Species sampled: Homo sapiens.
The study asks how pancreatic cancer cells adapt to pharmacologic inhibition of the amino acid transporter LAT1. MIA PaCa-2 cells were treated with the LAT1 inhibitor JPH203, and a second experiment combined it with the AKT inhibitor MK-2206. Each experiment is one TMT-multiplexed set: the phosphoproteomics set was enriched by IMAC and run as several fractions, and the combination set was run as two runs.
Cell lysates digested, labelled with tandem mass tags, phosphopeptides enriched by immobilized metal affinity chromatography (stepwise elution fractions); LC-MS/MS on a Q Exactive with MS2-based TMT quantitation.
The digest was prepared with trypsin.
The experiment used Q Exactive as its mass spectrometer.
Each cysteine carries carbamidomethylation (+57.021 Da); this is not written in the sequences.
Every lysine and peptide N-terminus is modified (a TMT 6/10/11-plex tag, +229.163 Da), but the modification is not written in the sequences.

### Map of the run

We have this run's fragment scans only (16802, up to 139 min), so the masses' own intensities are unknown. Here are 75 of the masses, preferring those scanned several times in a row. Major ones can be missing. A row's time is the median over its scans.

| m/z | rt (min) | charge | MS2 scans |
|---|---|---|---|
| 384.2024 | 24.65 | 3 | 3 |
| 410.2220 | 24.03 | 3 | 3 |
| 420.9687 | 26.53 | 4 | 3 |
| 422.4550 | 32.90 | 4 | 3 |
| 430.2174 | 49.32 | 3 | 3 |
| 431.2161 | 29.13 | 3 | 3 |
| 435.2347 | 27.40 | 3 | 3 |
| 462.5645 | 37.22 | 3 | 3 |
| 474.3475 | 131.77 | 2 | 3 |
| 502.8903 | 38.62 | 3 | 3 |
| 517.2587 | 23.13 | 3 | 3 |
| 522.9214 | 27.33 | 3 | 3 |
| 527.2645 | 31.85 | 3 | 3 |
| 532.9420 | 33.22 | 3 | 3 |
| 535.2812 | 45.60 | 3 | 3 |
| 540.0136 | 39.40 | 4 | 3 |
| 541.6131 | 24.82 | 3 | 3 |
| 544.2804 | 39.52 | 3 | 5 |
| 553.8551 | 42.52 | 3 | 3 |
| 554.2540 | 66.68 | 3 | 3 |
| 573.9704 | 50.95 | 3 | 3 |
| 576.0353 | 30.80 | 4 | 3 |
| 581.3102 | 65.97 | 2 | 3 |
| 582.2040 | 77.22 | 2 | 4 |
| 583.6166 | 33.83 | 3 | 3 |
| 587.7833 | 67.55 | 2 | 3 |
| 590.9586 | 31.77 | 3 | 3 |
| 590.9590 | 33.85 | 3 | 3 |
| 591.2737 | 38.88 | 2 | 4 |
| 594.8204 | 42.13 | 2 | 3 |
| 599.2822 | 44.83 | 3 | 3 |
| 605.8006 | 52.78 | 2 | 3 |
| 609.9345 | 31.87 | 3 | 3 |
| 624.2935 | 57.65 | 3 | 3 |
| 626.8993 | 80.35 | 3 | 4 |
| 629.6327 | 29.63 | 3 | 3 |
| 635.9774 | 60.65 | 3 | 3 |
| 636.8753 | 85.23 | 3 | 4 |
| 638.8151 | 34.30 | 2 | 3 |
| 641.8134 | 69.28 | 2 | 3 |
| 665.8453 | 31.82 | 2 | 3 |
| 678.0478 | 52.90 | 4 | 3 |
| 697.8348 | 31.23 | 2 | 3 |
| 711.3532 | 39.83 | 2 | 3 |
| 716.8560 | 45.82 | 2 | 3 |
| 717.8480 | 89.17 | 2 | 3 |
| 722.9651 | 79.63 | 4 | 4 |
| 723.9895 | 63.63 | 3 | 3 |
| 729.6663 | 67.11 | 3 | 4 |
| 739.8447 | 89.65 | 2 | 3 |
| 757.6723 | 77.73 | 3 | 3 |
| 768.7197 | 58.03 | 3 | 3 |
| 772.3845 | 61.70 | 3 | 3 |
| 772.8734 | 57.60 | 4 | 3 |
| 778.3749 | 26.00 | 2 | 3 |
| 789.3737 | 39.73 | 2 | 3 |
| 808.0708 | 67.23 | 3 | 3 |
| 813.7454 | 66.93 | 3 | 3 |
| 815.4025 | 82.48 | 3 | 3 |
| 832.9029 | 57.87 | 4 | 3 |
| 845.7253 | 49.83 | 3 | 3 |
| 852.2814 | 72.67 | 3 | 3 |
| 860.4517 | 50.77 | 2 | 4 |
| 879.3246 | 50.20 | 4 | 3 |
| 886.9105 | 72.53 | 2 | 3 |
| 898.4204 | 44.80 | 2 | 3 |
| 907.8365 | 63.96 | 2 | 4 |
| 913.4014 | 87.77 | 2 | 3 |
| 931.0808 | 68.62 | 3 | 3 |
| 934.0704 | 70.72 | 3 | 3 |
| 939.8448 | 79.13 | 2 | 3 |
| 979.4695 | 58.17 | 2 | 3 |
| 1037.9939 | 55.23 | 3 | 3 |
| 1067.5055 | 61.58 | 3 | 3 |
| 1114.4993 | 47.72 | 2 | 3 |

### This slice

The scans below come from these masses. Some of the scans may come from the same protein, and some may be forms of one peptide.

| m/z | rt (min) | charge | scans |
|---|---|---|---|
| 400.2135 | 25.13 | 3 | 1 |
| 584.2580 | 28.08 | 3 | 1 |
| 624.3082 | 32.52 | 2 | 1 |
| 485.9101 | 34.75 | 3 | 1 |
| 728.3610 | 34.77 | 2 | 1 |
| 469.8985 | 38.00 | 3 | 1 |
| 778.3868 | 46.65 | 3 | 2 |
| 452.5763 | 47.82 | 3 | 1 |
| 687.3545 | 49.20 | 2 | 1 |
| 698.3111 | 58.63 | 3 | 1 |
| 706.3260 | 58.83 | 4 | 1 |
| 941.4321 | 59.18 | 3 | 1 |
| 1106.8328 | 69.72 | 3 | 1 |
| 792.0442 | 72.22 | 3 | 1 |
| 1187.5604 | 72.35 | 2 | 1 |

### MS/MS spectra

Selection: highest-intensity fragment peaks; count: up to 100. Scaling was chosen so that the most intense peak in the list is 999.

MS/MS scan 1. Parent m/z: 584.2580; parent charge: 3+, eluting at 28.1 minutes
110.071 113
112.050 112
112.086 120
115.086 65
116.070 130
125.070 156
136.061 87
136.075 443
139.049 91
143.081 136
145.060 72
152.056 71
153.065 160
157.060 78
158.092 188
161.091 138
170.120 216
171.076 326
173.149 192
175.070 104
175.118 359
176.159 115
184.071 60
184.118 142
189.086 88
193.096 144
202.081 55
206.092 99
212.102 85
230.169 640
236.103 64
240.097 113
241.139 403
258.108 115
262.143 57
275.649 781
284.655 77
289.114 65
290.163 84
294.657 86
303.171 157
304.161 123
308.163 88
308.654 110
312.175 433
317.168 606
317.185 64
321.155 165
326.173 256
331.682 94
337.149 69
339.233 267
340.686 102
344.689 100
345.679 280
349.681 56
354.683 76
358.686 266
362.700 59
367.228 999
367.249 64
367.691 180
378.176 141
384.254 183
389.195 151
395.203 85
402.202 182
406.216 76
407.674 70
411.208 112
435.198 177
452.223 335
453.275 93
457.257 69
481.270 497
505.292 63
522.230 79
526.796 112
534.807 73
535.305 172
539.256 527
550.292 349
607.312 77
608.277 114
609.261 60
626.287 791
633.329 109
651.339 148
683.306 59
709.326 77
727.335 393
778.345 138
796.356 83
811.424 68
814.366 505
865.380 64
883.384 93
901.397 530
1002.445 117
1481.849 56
Match: HNS[Phospho]TTSSTSSGGYR
Reliability: 0.75
Not ruled out: HNST[Phospho]TSSTSSGGYR, probability 0.20
The doubt is over which residue is modified.
Source protein: Abl interactor 1 (ABI1, Q8IZP0)
Fragment assignments (best match): 110.071 imm(H) | 112.086 imm(R-NH3) | 136.075 imm(Y) | 145.060 SG internal | 157.060 SS-H2O internal | 158.092 y1-NH3 | 161.091 TS-CO internal | 171.076 TS-H2O internal | 175.070 SS internal | 175.118 y1 | 184.071 SGG-H2O internal | 184.118 b1^2 | 189.086 TS internal | 202.081 SGG internal | 230.169 whole tag | 241.139 b2^2 | 275.649 b3-H3PO4^2 | 289.114 SSGG internal | 321.155 y2-NH3 | 326.173 b4-H3PO4^2 | 339.233 a1 | 367.228 b1 | 378.176 y3-NH3 | 395.203 y3 | 435.198 y4-NH3 | 452.223 y4 | 453.275 a2 | 481.270 b2 | 522.230 y5-NH3 | 539.256 y5 | 550.292 b3-H3PO4 | 608.277 y6-H2O | 609.261 y6-NH3 | 626.287 y6 | 651.339 b4-H3PO4 | 709.326 y7-H2O | 727.335 y7 | 796.356 y8-H2O | 814.366 y8 | 883.384 y9-H2O | 901.397 y9 | 1002.445 y10

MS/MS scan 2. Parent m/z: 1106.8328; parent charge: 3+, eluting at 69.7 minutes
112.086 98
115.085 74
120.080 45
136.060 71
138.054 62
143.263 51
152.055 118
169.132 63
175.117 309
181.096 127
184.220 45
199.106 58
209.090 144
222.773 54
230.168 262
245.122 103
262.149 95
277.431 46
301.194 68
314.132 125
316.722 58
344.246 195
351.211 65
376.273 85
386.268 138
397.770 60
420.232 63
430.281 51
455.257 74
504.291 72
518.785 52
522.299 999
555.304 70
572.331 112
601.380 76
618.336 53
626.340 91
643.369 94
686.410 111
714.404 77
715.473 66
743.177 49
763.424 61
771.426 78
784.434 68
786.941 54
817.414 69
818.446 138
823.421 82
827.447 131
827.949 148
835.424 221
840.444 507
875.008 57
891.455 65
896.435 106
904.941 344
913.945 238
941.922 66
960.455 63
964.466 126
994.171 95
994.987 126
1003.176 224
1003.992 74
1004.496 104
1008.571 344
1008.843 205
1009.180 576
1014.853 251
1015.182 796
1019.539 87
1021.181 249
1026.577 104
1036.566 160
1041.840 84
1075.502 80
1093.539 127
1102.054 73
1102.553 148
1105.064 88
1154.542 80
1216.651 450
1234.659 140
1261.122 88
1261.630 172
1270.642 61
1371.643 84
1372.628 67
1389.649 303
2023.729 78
Match: RGEAAGS[Phospho]PVPT[Phospho]PPRS[Phospho]PAQEEPTDFLSR
Reliability: 0.95
Source protein: Bcl-2-like protein 12 (BCL2L12, Q9HB09)
Fragment assignments: 112.086 imm(R-NH3) | 120.080 imm(F) | 175.117 y1 | 230.168 whole tag | 245.122 y2-NH3 | 262.149 y2 | 314.132 PTD internal | 351.211 PPR internal | 386.268 b1 | 504.291 y4-H2O | 518.785 b9-H3PO4^2 | 522.299 y4 | 555.304 b3-NH3 | 572.331 b3 | 626.340 b4-NH3 | 643.369 b4 | 686.410 a5 | 714.404 b5 | 771.426 b6 | 817.414 y7-H2O | 835.424 y7 | 840.444 b7-H3PO4 | 904.941 y16-H3PO4^2 | 964.466 y8 | 1036.566 b9-H3PO4 | 1075.502 y9-H2O | 1371.643 y12-H2O | 1372.628 y12-NH3 | 1389.649 y12

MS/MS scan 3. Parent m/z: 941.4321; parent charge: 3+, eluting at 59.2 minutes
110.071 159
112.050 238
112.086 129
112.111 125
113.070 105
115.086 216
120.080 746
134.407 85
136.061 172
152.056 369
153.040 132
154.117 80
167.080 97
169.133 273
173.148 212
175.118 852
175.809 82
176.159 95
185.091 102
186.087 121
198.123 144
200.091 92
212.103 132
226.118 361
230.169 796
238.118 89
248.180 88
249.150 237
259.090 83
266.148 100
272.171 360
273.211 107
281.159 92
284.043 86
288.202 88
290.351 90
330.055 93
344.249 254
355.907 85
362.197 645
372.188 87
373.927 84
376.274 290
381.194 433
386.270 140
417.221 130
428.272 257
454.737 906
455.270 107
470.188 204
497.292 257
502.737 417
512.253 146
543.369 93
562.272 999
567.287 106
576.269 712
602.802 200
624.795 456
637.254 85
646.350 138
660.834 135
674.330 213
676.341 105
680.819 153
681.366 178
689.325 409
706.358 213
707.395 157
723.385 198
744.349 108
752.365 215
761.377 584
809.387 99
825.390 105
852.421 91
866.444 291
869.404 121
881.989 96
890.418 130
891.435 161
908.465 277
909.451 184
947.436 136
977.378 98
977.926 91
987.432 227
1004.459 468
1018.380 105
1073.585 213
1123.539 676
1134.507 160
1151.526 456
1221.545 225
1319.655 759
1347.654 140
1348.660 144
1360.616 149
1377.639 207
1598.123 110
Match: RMEDEGGFPVPQEN[Deamidated]GQPES[Phospho]PRR
Reliability: 0.90
Source protein: Protein FAM83H (FAM83H, Q6ZRV2)
Fragment assignments: 112.086 imm(R-NH3) | 120.080 imm(F) | 175.118 y1 | 186.087 GQ internal | 198.123 PQ-CO internal | 226.118 PQ internal | 230.169 whole tag | 249.150 y4-H3PO4^2 | 362.197 y6-H3PO4^2 | 372.188 b4-H2O^2 | 381.194 b4^2 | 386.270 b1 | 428.272 y3 | 454.737 y8-H3PO4^2 | 470.188 PQEN[Deamidated] internal | 497.292 y4-H3PO4 | 502.737 b7^2 | 512.253 y9-H3PO4^2 | 576.269 b8^2 | 624.795 b9^2 | 646.350 b3 | 674.330 b10^2 | 689.325 y12-H3PO4^2 | 723.385 y6-H3PO4 | 744.349 b4-NH3 | 761.377 b4 | 890.418 b5 | 908.465 y8-H3PO4 | 947.436 b6 | 987.432 b7-NH3 | 1004.459 b7 | 1123.539 a8 | 1134.507 b8-NH3 | 1151.526 b8 | 1319.655 a10 | 1347.654 b10 | 1348.660 b10+i | 1377.639 y12-H3PO4

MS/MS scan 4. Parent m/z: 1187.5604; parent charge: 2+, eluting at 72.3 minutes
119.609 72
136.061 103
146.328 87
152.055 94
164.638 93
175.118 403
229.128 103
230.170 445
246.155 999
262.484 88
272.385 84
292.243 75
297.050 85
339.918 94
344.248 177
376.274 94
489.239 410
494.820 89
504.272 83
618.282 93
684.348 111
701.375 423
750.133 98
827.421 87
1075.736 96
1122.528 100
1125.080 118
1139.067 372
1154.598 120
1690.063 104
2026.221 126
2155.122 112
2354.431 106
Match: RAEDGS[Phospho]VIDYELIDQDAR
Reliability: 0.90
Source protein: Annexin A2 (ANXA2, P07355)
Fragment assignments: 175.118 y1 | 229.128 y2-NH3 | 230.170 whole tag | 246.155 y2 | 489.239 y4 | 618.282 b9-NH3^2 | 684.348 b4-NH3 | 701.375 b4 | 827.421 b6-H3PO4 | 1122.528 y9 | 1154.598 b9-H3PO4

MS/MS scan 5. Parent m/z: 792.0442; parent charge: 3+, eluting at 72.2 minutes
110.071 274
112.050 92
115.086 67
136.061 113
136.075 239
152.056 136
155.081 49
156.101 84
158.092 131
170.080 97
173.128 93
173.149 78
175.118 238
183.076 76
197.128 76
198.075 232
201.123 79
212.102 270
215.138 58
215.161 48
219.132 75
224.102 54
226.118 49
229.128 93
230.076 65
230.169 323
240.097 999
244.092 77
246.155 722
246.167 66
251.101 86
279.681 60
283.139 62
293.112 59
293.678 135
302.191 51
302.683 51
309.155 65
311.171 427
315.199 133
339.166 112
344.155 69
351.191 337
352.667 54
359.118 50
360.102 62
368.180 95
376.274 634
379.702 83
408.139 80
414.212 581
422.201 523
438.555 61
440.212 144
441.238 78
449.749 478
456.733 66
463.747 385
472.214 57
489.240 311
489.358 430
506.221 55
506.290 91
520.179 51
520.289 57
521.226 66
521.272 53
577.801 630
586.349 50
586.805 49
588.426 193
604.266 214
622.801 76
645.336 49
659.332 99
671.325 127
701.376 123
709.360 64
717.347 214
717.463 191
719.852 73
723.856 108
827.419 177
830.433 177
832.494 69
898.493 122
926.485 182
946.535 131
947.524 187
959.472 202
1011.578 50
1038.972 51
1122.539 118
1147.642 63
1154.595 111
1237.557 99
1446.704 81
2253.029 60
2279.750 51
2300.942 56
Same neutral mass as scan 4, at another charge and at about the same time. Recurring here: scan 4's b4, y1, y2, y4 and y9.
Match: RAEDGS[Phospho]VIDYELIDQDAR
Reliability: 0.99
Source protein: Annexin A2 (ANXA2, P07355)
Fragment assignments: 136.075 imm(Y) | 158.092 y1-NH3 | 175.118 y1 | 229.128 y2-NH3 | 230.169 whole tag | 246.155 y2 | 293.678 b3^2 | 344.155 y3-NH3 | 351.191 b4^2 | 359.118 DQD internal | 379.702 b5^2 | 408.139 DYE internal | 414.212 b6-H3PO4^2 | 463.747 b7-H3PO4^2 | 472.214 y4-NH3 | 489.240 y4 | 520.289 b8-H3PO4^2 | 521.226 IDYE internal | 577.801 b9-H3PO4^2 | 586.349 b3 | 604.266 y5 | 659.332 b10-H3PO4^2 | 701.376 b4 | 717.347 y6 | 723.856 b11-H3PO4^2 | 827.419 b6-H3PO4 | 830.433 y7 | 926.485 b7-H3PO4 | 959.472 y8 | 1122.539 y9 | 1154.595 b9-H3PO4 | 1237.557 y10 | 1446.704 b11-H3PO4

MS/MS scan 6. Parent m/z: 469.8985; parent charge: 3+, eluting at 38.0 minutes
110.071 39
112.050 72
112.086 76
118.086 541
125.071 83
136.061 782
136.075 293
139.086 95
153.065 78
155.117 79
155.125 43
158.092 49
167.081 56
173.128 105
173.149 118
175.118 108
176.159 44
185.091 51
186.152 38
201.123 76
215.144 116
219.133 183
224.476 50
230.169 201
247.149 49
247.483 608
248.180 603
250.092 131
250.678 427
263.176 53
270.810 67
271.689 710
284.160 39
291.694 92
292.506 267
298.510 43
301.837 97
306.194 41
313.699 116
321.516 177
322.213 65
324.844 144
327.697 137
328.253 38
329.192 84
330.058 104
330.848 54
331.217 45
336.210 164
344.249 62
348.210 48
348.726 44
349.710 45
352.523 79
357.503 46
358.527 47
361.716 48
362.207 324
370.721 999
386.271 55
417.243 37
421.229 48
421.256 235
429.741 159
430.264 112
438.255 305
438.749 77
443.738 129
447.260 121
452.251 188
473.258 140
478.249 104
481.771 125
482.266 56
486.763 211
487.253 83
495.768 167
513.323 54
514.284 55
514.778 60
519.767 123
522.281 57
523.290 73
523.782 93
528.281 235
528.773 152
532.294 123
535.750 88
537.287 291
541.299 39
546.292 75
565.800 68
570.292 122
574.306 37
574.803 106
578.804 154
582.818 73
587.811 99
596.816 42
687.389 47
Match: RRES[Phospho]YSTTV
Reliability: 0.98
Source protein: Ecotropic viral integration site 5 protein homolog (EVI5, O60447)
Fragment assignments: 112.086 imm(R-NH3) | 118.086 y1 | 136.075 imm(Y) | 201.123 y2-H2O | 219.133 y2 | 230.169 whole tag | 263.176 b2-NH3^2 | 271.689 b2^2 | 327.697 b3-NH3^2 | 336.210 b3^2 | 370.721 b4-H3PO4^2 | 386.271 b1 | 452.251 b5-H3PO4^2 | 495.768 b6-H3PO4^2 | 535.750 b6-H2O^2 | 546.292 b7-H3PO4^2 | 596.816 b8-H3PO4^2

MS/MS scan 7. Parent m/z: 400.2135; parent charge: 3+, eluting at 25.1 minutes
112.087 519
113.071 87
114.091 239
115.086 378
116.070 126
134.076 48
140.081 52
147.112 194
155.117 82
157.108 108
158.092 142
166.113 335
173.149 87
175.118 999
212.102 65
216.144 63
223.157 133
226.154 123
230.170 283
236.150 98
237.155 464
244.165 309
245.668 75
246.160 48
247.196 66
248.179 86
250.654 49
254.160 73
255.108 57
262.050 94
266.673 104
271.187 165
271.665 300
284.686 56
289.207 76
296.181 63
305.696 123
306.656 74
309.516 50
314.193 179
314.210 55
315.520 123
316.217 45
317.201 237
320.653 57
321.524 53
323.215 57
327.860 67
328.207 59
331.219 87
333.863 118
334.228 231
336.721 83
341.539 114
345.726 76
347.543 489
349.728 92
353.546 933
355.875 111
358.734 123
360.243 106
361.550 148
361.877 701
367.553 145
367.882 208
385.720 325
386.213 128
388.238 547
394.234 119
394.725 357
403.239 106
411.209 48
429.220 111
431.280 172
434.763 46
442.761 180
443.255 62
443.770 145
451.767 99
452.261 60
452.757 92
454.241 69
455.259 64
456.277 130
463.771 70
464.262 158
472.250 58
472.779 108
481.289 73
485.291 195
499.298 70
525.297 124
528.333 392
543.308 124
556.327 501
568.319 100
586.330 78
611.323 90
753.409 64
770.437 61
Match: SRS[Phospho]LDRR
Reliability: 0.99
Source protein: Rho GTPase-activating protein 12 (ARHGAP12, Q8IWW6) (or a close relative)
Fragment assignments: 112.087 imm(R-NH3) | 157.108 y1-H2O | 158.092 y1-NH3 | 166.113 y2^2 | 175.118 y1 | 230.170 whole tag | 237.155 b2^2 | 271.665 b3-H3PO4^2 | 289.207 a1 | 314.193 y2-NH3 | 317.201 b1 | 320.653 b3^2 | 328.207 b4-H3PO4^2 | 331.219 y2 | 367.553 prec-H3PO4^3 | 385.720 b5-H3PO4^2 | 429.220 y3-NH3 | 456.277 b2-NH3 | 463.771 b6-H3PO4^2 | 770.437 b5-H3PO4

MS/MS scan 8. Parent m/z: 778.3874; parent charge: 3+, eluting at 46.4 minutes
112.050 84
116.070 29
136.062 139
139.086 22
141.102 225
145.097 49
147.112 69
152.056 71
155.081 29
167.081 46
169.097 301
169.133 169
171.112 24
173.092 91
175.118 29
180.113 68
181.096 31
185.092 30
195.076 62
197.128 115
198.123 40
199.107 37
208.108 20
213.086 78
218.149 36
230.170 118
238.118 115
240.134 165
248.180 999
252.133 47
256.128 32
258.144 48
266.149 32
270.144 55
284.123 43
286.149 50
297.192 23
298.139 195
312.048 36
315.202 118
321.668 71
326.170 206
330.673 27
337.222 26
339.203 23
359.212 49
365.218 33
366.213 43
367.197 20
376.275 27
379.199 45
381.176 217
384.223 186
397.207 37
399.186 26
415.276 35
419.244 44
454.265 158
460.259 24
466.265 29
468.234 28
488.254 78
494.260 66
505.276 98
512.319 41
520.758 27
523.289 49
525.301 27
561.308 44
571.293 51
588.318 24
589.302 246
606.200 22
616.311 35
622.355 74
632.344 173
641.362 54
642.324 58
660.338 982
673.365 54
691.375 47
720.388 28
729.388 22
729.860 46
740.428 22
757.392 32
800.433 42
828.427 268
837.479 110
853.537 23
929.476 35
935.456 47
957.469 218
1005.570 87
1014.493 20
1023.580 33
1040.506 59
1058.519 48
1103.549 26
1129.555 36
Match: HEPSAVPATEAGEGQQPWGR
Reliability: 0.90
Source protein: Protein phosphatase 1 regulatory subunit 12B (PPP1R12B, O60237)
Fragment assignments: 175.118 y1 | 258.144 y4^2 | 367.197 b5-H2O^2 | 828.427 y7 | 957.469 y8 | 1014.493 y9

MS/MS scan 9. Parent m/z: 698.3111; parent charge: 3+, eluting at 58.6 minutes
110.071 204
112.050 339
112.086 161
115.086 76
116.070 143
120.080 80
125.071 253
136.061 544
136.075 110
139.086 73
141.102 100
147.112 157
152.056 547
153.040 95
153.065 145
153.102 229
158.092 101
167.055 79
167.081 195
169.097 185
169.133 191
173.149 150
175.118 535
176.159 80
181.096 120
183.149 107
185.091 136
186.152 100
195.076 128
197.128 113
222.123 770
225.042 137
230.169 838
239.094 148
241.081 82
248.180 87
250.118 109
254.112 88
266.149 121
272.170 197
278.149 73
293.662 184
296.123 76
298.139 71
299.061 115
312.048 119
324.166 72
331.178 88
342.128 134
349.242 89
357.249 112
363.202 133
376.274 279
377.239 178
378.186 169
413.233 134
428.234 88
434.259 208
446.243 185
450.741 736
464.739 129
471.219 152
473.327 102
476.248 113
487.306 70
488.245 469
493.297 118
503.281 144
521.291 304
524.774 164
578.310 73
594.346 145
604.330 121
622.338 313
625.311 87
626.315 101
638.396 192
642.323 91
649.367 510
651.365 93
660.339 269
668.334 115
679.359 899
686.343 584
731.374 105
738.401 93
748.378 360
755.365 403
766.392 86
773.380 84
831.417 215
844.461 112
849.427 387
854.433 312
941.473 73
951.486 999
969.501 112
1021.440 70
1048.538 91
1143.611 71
Match: FGSTGST[Phospho]PPVS[Phospho]PTPSER
Reliability: 0.95
Source protein: Myocardin-related transcription factor A (MRTFA, Q969V6)
Fragment assignments: 112.086 imm(R-NH3) | 120.080 imm(F) | 158.092 y1-NH3 | 175.118 y1 | 230.169 whole tag | 349.242 a1 | 377.239 b1 | 378.186 y7-H3PO4^2 | 434.259 b2 | 471.219 y4-NH3 | 476.248 y9-H3PO4^2 | 488.245 y4 | 493.297 a3 | 503.281 b3-H2O | 521.291 b3 | 524.774 y10-H3PO4^2 | 594.346 a4 | 604.330 b4-H2O | 622.338 b4 | 651.365 a5 | 668.334 y6-H2O | 679.359 b5 | 686.343 y6 | 738.401 a6 | 748.378 b6-H2O | 755.365 y7-H3PO4 | 766.392 b6 | 849.427 b7-H3PO4 | 854.433 y8-H3PO4 | 951.486 y9-H3PO4 | 1048.538 y10-H3PO4

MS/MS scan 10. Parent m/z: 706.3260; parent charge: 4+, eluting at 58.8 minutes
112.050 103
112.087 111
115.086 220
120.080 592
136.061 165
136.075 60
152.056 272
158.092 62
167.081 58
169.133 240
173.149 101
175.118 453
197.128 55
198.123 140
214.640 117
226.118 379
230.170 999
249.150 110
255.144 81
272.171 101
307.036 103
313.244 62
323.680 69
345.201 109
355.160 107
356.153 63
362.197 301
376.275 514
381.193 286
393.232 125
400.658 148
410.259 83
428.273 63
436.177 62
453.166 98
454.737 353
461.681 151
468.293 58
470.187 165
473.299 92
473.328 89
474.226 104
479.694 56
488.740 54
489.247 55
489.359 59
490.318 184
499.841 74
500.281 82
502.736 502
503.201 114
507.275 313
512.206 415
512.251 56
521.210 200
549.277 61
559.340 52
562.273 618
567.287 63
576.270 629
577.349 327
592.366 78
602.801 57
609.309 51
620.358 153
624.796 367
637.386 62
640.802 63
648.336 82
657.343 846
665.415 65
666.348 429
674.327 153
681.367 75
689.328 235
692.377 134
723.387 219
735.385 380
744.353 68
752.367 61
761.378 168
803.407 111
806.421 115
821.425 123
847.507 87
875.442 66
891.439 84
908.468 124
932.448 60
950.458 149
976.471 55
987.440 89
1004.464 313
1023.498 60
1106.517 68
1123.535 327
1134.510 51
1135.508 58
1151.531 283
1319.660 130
The same neutral mass as scan 3, at another charge and at about the same time. Recurring here: that scan's b7, b7^2, b8, b8^2, b9^2, b10^2, y1 and y3.
Match: RMEDEGGFPVPQEN[Deamidated]GQPES[Phospho]PRR
Reliability: 0.90
Source protein: Protein FAM83H (FAM83H, Q6ZRV2)
Fragment assignments: 112.087 imm(R-NH3) | 120.080 imm(F) | 158.092 y1-NH3 | 175.118 y1 | 214.640 y3^2 | 230.170 whole tag | 249.150 y4-H3PO4^2 | 323.680 b3^2 | 355.160 PQE internal | 362.197 y6-H3PO4^2 | 381.193 b4^2 | 410.259 y3-H2O | 428.273 y3 | 454.737 y8-H3PO4^2 | 470.187 PQEN[Deamidated] internal | 474.226 b6^2 | 500.281 b2-NH3 | 502.736 b7^2 | 512.251 y9-H3PO4^2 | 576.270 b8^2 | 624.796 b9^2 | 640.802 y11-H3PO4^2 | 674.327 b10^2 | 689.328 y12-H3PO4^2 | 723.387 y6-H3PO4 | 744.353 b4-NH3 | 761.378 b4 | 908.468 y8-H3PO4 | 976.471 a7 | 987.440 b7-NH3 | 1004.464 b7 | 1023.498 y9-H3PO4 | 1123.535 a8 | 1134.510 b8-NH3 | 1135.508 b8-NH3+i | 1151.531 b8

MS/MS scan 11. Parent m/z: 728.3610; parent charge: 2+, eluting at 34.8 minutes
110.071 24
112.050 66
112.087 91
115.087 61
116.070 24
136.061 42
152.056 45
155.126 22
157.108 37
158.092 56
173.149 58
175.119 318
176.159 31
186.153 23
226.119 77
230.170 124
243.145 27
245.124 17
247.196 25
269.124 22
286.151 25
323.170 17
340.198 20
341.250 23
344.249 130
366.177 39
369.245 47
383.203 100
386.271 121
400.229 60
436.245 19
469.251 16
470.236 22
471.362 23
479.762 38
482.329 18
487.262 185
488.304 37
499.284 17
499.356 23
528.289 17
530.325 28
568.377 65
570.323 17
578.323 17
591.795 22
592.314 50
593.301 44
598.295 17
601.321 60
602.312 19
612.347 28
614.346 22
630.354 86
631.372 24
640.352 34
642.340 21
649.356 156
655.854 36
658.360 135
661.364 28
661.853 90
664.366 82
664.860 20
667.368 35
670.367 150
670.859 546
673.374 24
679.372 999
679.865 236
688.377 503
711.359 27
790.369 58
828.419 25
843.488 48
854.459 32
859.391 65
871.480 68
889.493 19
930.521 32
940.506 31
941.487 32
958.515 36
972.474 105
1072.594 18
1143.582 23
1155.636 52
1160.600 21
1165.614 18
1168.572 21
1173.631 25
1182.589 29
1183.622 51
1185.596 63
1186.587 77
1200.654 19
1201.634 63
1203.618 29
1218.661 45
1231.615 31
Match: RLS[Phospho]SSESPQR
Reliability: 0.95
Source protein: Testis-specific Y-encoded-like protein 2 (TSPYL2, Q9H2G4)
Fragment assignments: 112.087 imm(R-NH3) | 157.108 y1-H2O | 158.092 y1-NH3 | 175.119 y1 | 230.170 whole tag | 286.151 y2-NH3 | 383.203 y3-NH3 | 386.271 b1 | 400.229 y3 | 436.245 b6-H3PO4^2 | 469.251 y4-H2O | 470.236 y4-NH3 | 471.362 a2 | 479.762 b7-H3PO4^2 | 482.329 b2-NH3 | 487.262 y4 | 499.356 b2 | 528.289 b8-H3PO4^2 | 568.377 b3-H3PO4 | 592.314 b9-H3PO4^2 | 598.295 y5-H2O | 679.372 prec-H3PO4^2 | 790.369 y7 | 859.391 y8-H3PO4 | 871.480 b6-H3PO4 | 958.515 b7-H3PO4 | 972.474 y9-H3PO4 | 1183.622 b9-H3PO4

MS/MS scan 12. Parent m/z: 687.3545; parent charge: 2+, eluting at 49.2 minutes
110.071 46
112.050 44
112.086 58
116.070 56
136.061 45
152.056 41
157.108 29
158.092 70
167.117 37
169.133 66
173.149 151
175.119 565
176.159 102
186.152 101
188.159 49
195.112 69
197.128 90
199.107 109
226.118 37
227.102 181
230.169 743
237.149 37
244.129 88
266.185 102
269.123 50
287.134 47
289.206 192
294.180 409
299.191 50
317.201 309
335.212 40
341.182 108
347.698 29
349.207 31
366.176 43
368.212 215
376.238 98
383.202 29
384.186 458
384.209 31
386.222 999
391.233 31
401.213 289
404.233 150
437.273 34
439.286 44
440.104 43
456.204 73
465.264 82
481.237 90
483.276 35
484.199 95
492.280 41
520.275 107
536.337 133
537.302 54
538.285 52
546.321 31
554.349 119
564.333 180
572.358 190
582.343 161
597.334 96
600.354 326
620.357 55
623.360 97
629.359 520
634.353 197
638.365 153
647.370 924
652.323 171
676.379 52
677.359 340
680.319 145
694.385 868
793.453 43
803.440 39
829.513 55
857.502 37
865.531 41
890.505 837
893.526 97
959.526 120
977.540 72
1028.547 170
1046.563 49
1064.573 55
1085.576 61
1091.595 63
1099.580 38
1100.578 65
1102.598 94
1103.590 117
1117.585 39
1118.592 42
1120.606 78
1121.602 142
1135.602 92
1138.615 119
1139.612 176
Match: SS[Phospho]PVPPVPER
Reliability: 0.95
Source protein: Protein FAM83H (FAM83H, Q6ZRV2)
Fragment assignments: 112.086 imm(R-NH3) | 157.108 y1-H2O | 158.092 y1-NH3 | 167.117 PP-CO internal | 169.133 PV-CO internal | 175.119 y1 | 195.112 PP internal | 197.128 PV internal | 199.107 PE-CO internal | 227.102 PE internal | 230.169 whole tag | 287.134 y2-NH3 | 289.206 a1 | 294.180 PVP internal | 317.201 b1 | 347.698 y6^2 | 383.202 y3-H2O | 384.186 y3-NH3 | 386.222 b2-H3PO4 | 391.233 PVPP internal | 401.213 y3 | 456.204 a2 | 483.276 b3-H3PO4 | 484.199 b2 | 520.275 PPVPE internal | 582.343 b4-H3PO4 | 597.334 y5 | 638.365 prec-H3PO4^2 | 652.323 a4 | 676.379 y6-H2O | 677.359 y6-NH3 | 680.319 b4 | 694.385 y6 | 793.453 y7 | 890.505 y8 | 959.526 y9-H3PO4

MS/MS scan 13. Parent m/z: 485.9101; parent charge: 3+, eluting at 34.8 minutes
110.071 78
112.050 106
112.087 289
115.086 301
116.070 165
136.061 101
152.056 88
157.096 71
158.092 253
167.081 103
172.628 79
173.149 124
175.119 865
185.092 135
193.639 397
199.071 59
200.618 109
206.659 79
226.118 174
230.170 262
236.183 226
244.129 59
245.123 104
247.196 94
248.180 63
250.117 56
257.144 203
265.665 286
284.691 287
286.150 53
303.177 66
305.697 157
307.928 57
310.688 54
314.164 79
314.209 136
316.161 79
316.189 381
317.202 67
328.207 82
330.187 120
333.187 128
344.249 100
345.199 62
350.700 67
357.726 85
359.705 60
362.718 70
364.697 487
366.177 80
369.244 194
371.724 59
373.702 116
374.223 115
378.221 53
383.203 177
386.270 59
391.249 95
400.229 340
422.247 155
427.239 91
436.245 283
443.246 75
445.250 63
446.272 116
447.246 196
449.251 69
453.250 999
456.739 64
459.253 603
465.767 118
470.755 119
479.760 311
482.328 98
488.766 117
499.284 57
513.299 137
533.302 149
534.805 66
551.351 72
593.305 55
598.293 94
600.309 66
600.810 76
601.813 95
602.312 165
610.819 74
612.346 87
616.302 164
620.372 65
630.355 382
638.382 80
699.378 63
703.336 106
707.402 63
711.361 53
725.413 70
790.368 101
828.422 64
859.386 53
Same neutral mass as scan 11, in a different charge state and at about the same time. Shared peaks include scan 11's b1, y1, y3 and y7.
Match: RLS[Phospho]SSESPQR
Reliability: 0.98
Source protein: Testis-specific Y-encoded-like protein 2 (TSPYL2, Q9H2G4)
Fragment assignments: 112.087 imm(R-NH3) | 158.092 y1-NH3 | 175.119 y1 | 193.639 b1^2 | 200.618 y3^2 | 230.170 whole tag | 284.691 b3-H3PO4^2 | 286.150 y2-NH3 | 303.177 y2 | 328.207 b4-H3PO4^2 | 371.724 b5-H3PO4^2 | 383.203 y3-NH3 | 386.270 b1 | 400.229 y3 | 436.245 b6-H3PO4^2 | 453.250 prec-H3PO4^3 | 479.760 b7-H3PO4^2 | 482.328 b2-NH3 | 598.293 y5-H2O | 616.302 y5 | 703.336 y6 | 790.368 y7 | 859.386 y8-H3PO4

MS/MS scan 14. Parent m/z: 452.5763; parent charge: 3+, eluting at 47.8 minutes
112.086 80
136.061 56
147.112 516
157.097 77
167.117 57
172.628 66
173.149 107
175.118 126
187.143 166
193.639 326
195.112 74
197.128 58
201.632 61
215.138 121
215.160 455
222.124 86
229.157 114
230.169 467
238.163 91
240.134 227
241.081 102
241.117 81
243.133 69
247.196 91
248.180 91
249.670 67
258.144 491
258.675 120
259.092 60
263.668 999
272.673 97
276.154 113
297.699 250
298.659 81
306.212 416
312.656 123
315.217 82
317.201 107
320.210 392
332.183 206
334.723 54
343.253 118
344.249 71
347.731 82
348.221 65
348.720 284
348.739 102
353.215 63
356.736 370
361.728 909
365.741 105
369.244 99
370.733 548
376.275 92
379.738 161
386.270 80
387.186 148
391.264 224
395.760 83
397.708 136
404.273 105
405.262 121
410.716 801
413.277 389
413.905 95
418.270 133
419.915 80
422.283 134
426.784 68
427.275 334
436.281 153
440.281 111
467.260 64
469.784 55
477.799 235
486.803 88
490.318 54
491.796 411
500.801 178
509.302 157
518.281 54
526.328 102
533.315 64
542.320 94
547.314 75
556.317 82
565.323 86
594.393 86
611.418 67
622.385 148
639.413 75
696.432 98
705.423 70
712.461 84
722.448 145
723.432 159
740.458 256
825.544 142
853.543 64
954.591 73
Match: not identified

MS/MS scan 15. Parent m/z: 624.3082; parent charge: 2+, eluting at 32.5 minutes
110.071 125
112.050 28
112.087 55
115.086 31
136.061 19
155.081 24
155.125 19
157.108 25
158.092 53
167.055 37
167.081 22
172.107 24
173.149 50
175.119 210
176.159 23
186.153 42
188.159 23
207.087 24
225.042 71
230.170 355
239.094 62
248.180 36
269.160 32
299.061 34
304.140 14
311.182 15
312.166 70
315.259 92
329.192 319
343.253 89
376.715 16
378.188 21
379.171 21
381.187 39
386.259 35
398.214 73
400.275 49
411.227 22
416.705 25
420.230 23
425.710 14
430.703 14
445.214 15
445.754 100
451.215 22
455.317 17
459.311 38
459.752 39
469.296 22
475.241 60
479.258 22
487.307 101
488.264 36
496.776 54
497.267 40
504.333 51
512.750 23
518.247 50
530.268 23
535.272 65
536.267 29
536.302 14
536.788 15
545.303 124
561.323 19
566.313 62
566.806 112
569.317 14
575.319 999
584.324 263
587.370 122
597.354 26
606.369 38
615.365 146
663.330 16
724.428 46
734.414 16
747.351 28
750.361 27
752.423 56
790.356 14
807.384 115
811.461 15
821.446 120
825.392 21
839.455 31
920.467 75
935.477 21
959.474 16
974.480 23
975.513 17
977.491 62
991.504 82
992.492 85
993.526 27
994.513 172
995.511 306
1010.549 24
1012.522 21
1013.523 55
Match: LGSQHS[Phospho]PGR
Reliability: 0.99
Source protein: Abl interactor 1 (ABI1, Q8IZP0)
Fragment assignments: 110.071 imm(H) | 112.087 imm(R-NH3) | 155.081 PG internal | 157.108 y1-H2O | 158.092 y1-NH3 | 175.119 y1 | 230.170 whole tag | 311.182 y3-H2O | 312.166 y3-NH3 | 315.259 a1 | 329.192 y3 | 343.253 b1 | 376.715 b5^2 | 398.214 y4-H3PO4 | 400.275 b2 | 411.227 b6-H3PO4^2 | 459.311 a3 | 459.752 b7-H3PO4^2 | 469.296 b3-H2O | 487.307 b3 | 488.264 b8-H3PO4^2 | 535.272 y5-H3PO4 | 575.319 prec-H3PO4^2 | 587.370 a4 | 597.354 b4-H2O | 615.365 b4 | 663.330 y6-H3PO4 | 724.428 a5 | 734.414 b5-H2O | 750.361 y7-H3PO4 | 752.423 b5 | 807.384 y8-H3PO4 | 821.446 b6-H3PO4 | 975.513 b8-H3PO4

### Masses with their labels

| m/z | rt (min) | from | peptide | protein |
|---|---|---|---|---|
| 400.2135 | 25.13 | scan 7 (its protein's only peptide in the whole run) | SRS[Phospho]LDRR | ARHGAP12 (or a close relative) (rests on one peptide) |
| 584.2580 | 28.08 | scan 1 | HNS[Phospho]TTSSTSSGGYR (site uncertain) | ABI1 |
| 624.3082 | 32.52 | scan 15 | LGSQHS[Phospho]PGR | ABI1 |
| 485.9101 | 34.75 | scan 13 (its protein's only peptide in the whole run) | RLS[Phospho]SSESPQR | TSPYL2 (rests on one peptide) |
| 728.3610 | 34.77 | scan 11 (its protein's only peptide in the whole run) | RLS[Phospho]SSESPQR | TSPYL2 (rests on one peptide) |
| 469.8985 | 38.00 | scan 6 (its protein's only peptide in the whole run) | RRES[Phospho]YSTTV | EVI5 (rests on one peptide) |
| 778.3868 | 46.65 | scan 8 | HEPSAVPATEAGEGQQPWGR | PPP1R12B |
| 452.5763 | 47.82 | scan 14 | not assigned | - |
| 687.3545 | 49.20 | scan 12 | SS[Phospho]PVPPVPER | FAM83H |
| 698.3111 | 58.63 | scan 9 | FGSTGST[Phospho]PPVS[Phospho]PTPSER | MRTFA |
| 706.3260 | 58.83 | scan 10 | RMEDEGGFPVPQEN[Deamidated]GQPES[Phospho]PRR | FAM83H |
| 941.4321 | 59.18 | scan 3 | RMEDEGGFPVPQEN[Deamidated]GQPES[Phospho]PRR | FAM83H |
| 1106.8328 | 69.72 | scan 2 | RGEAAGS[Phospho]PVPT[Phospho]PPRS[Phospho]PAQEEPTDFLSR | BCL2L12 |
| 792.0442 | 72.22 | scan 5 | RAEDGS[Phospho]VIDYELIDQDAR | ANXA2 |
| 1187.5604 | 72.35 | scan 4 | RAEDGS[Phospho]VIDYELIDQDAR | ANXA2 |

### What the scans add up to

- Scans 1 and 15: 2 peptides of Abl interactor 1 (ABI1, Q8IZP0). These scans cover residues 220-228 and 321-334 of its 508 residues.
- Scans 3, 10 and 12: 2 peptides of Protein FAM83H (FAM83H, Q6ZRV2). These scans cover residues 924-933 and 980-1001 of its 1179 residues.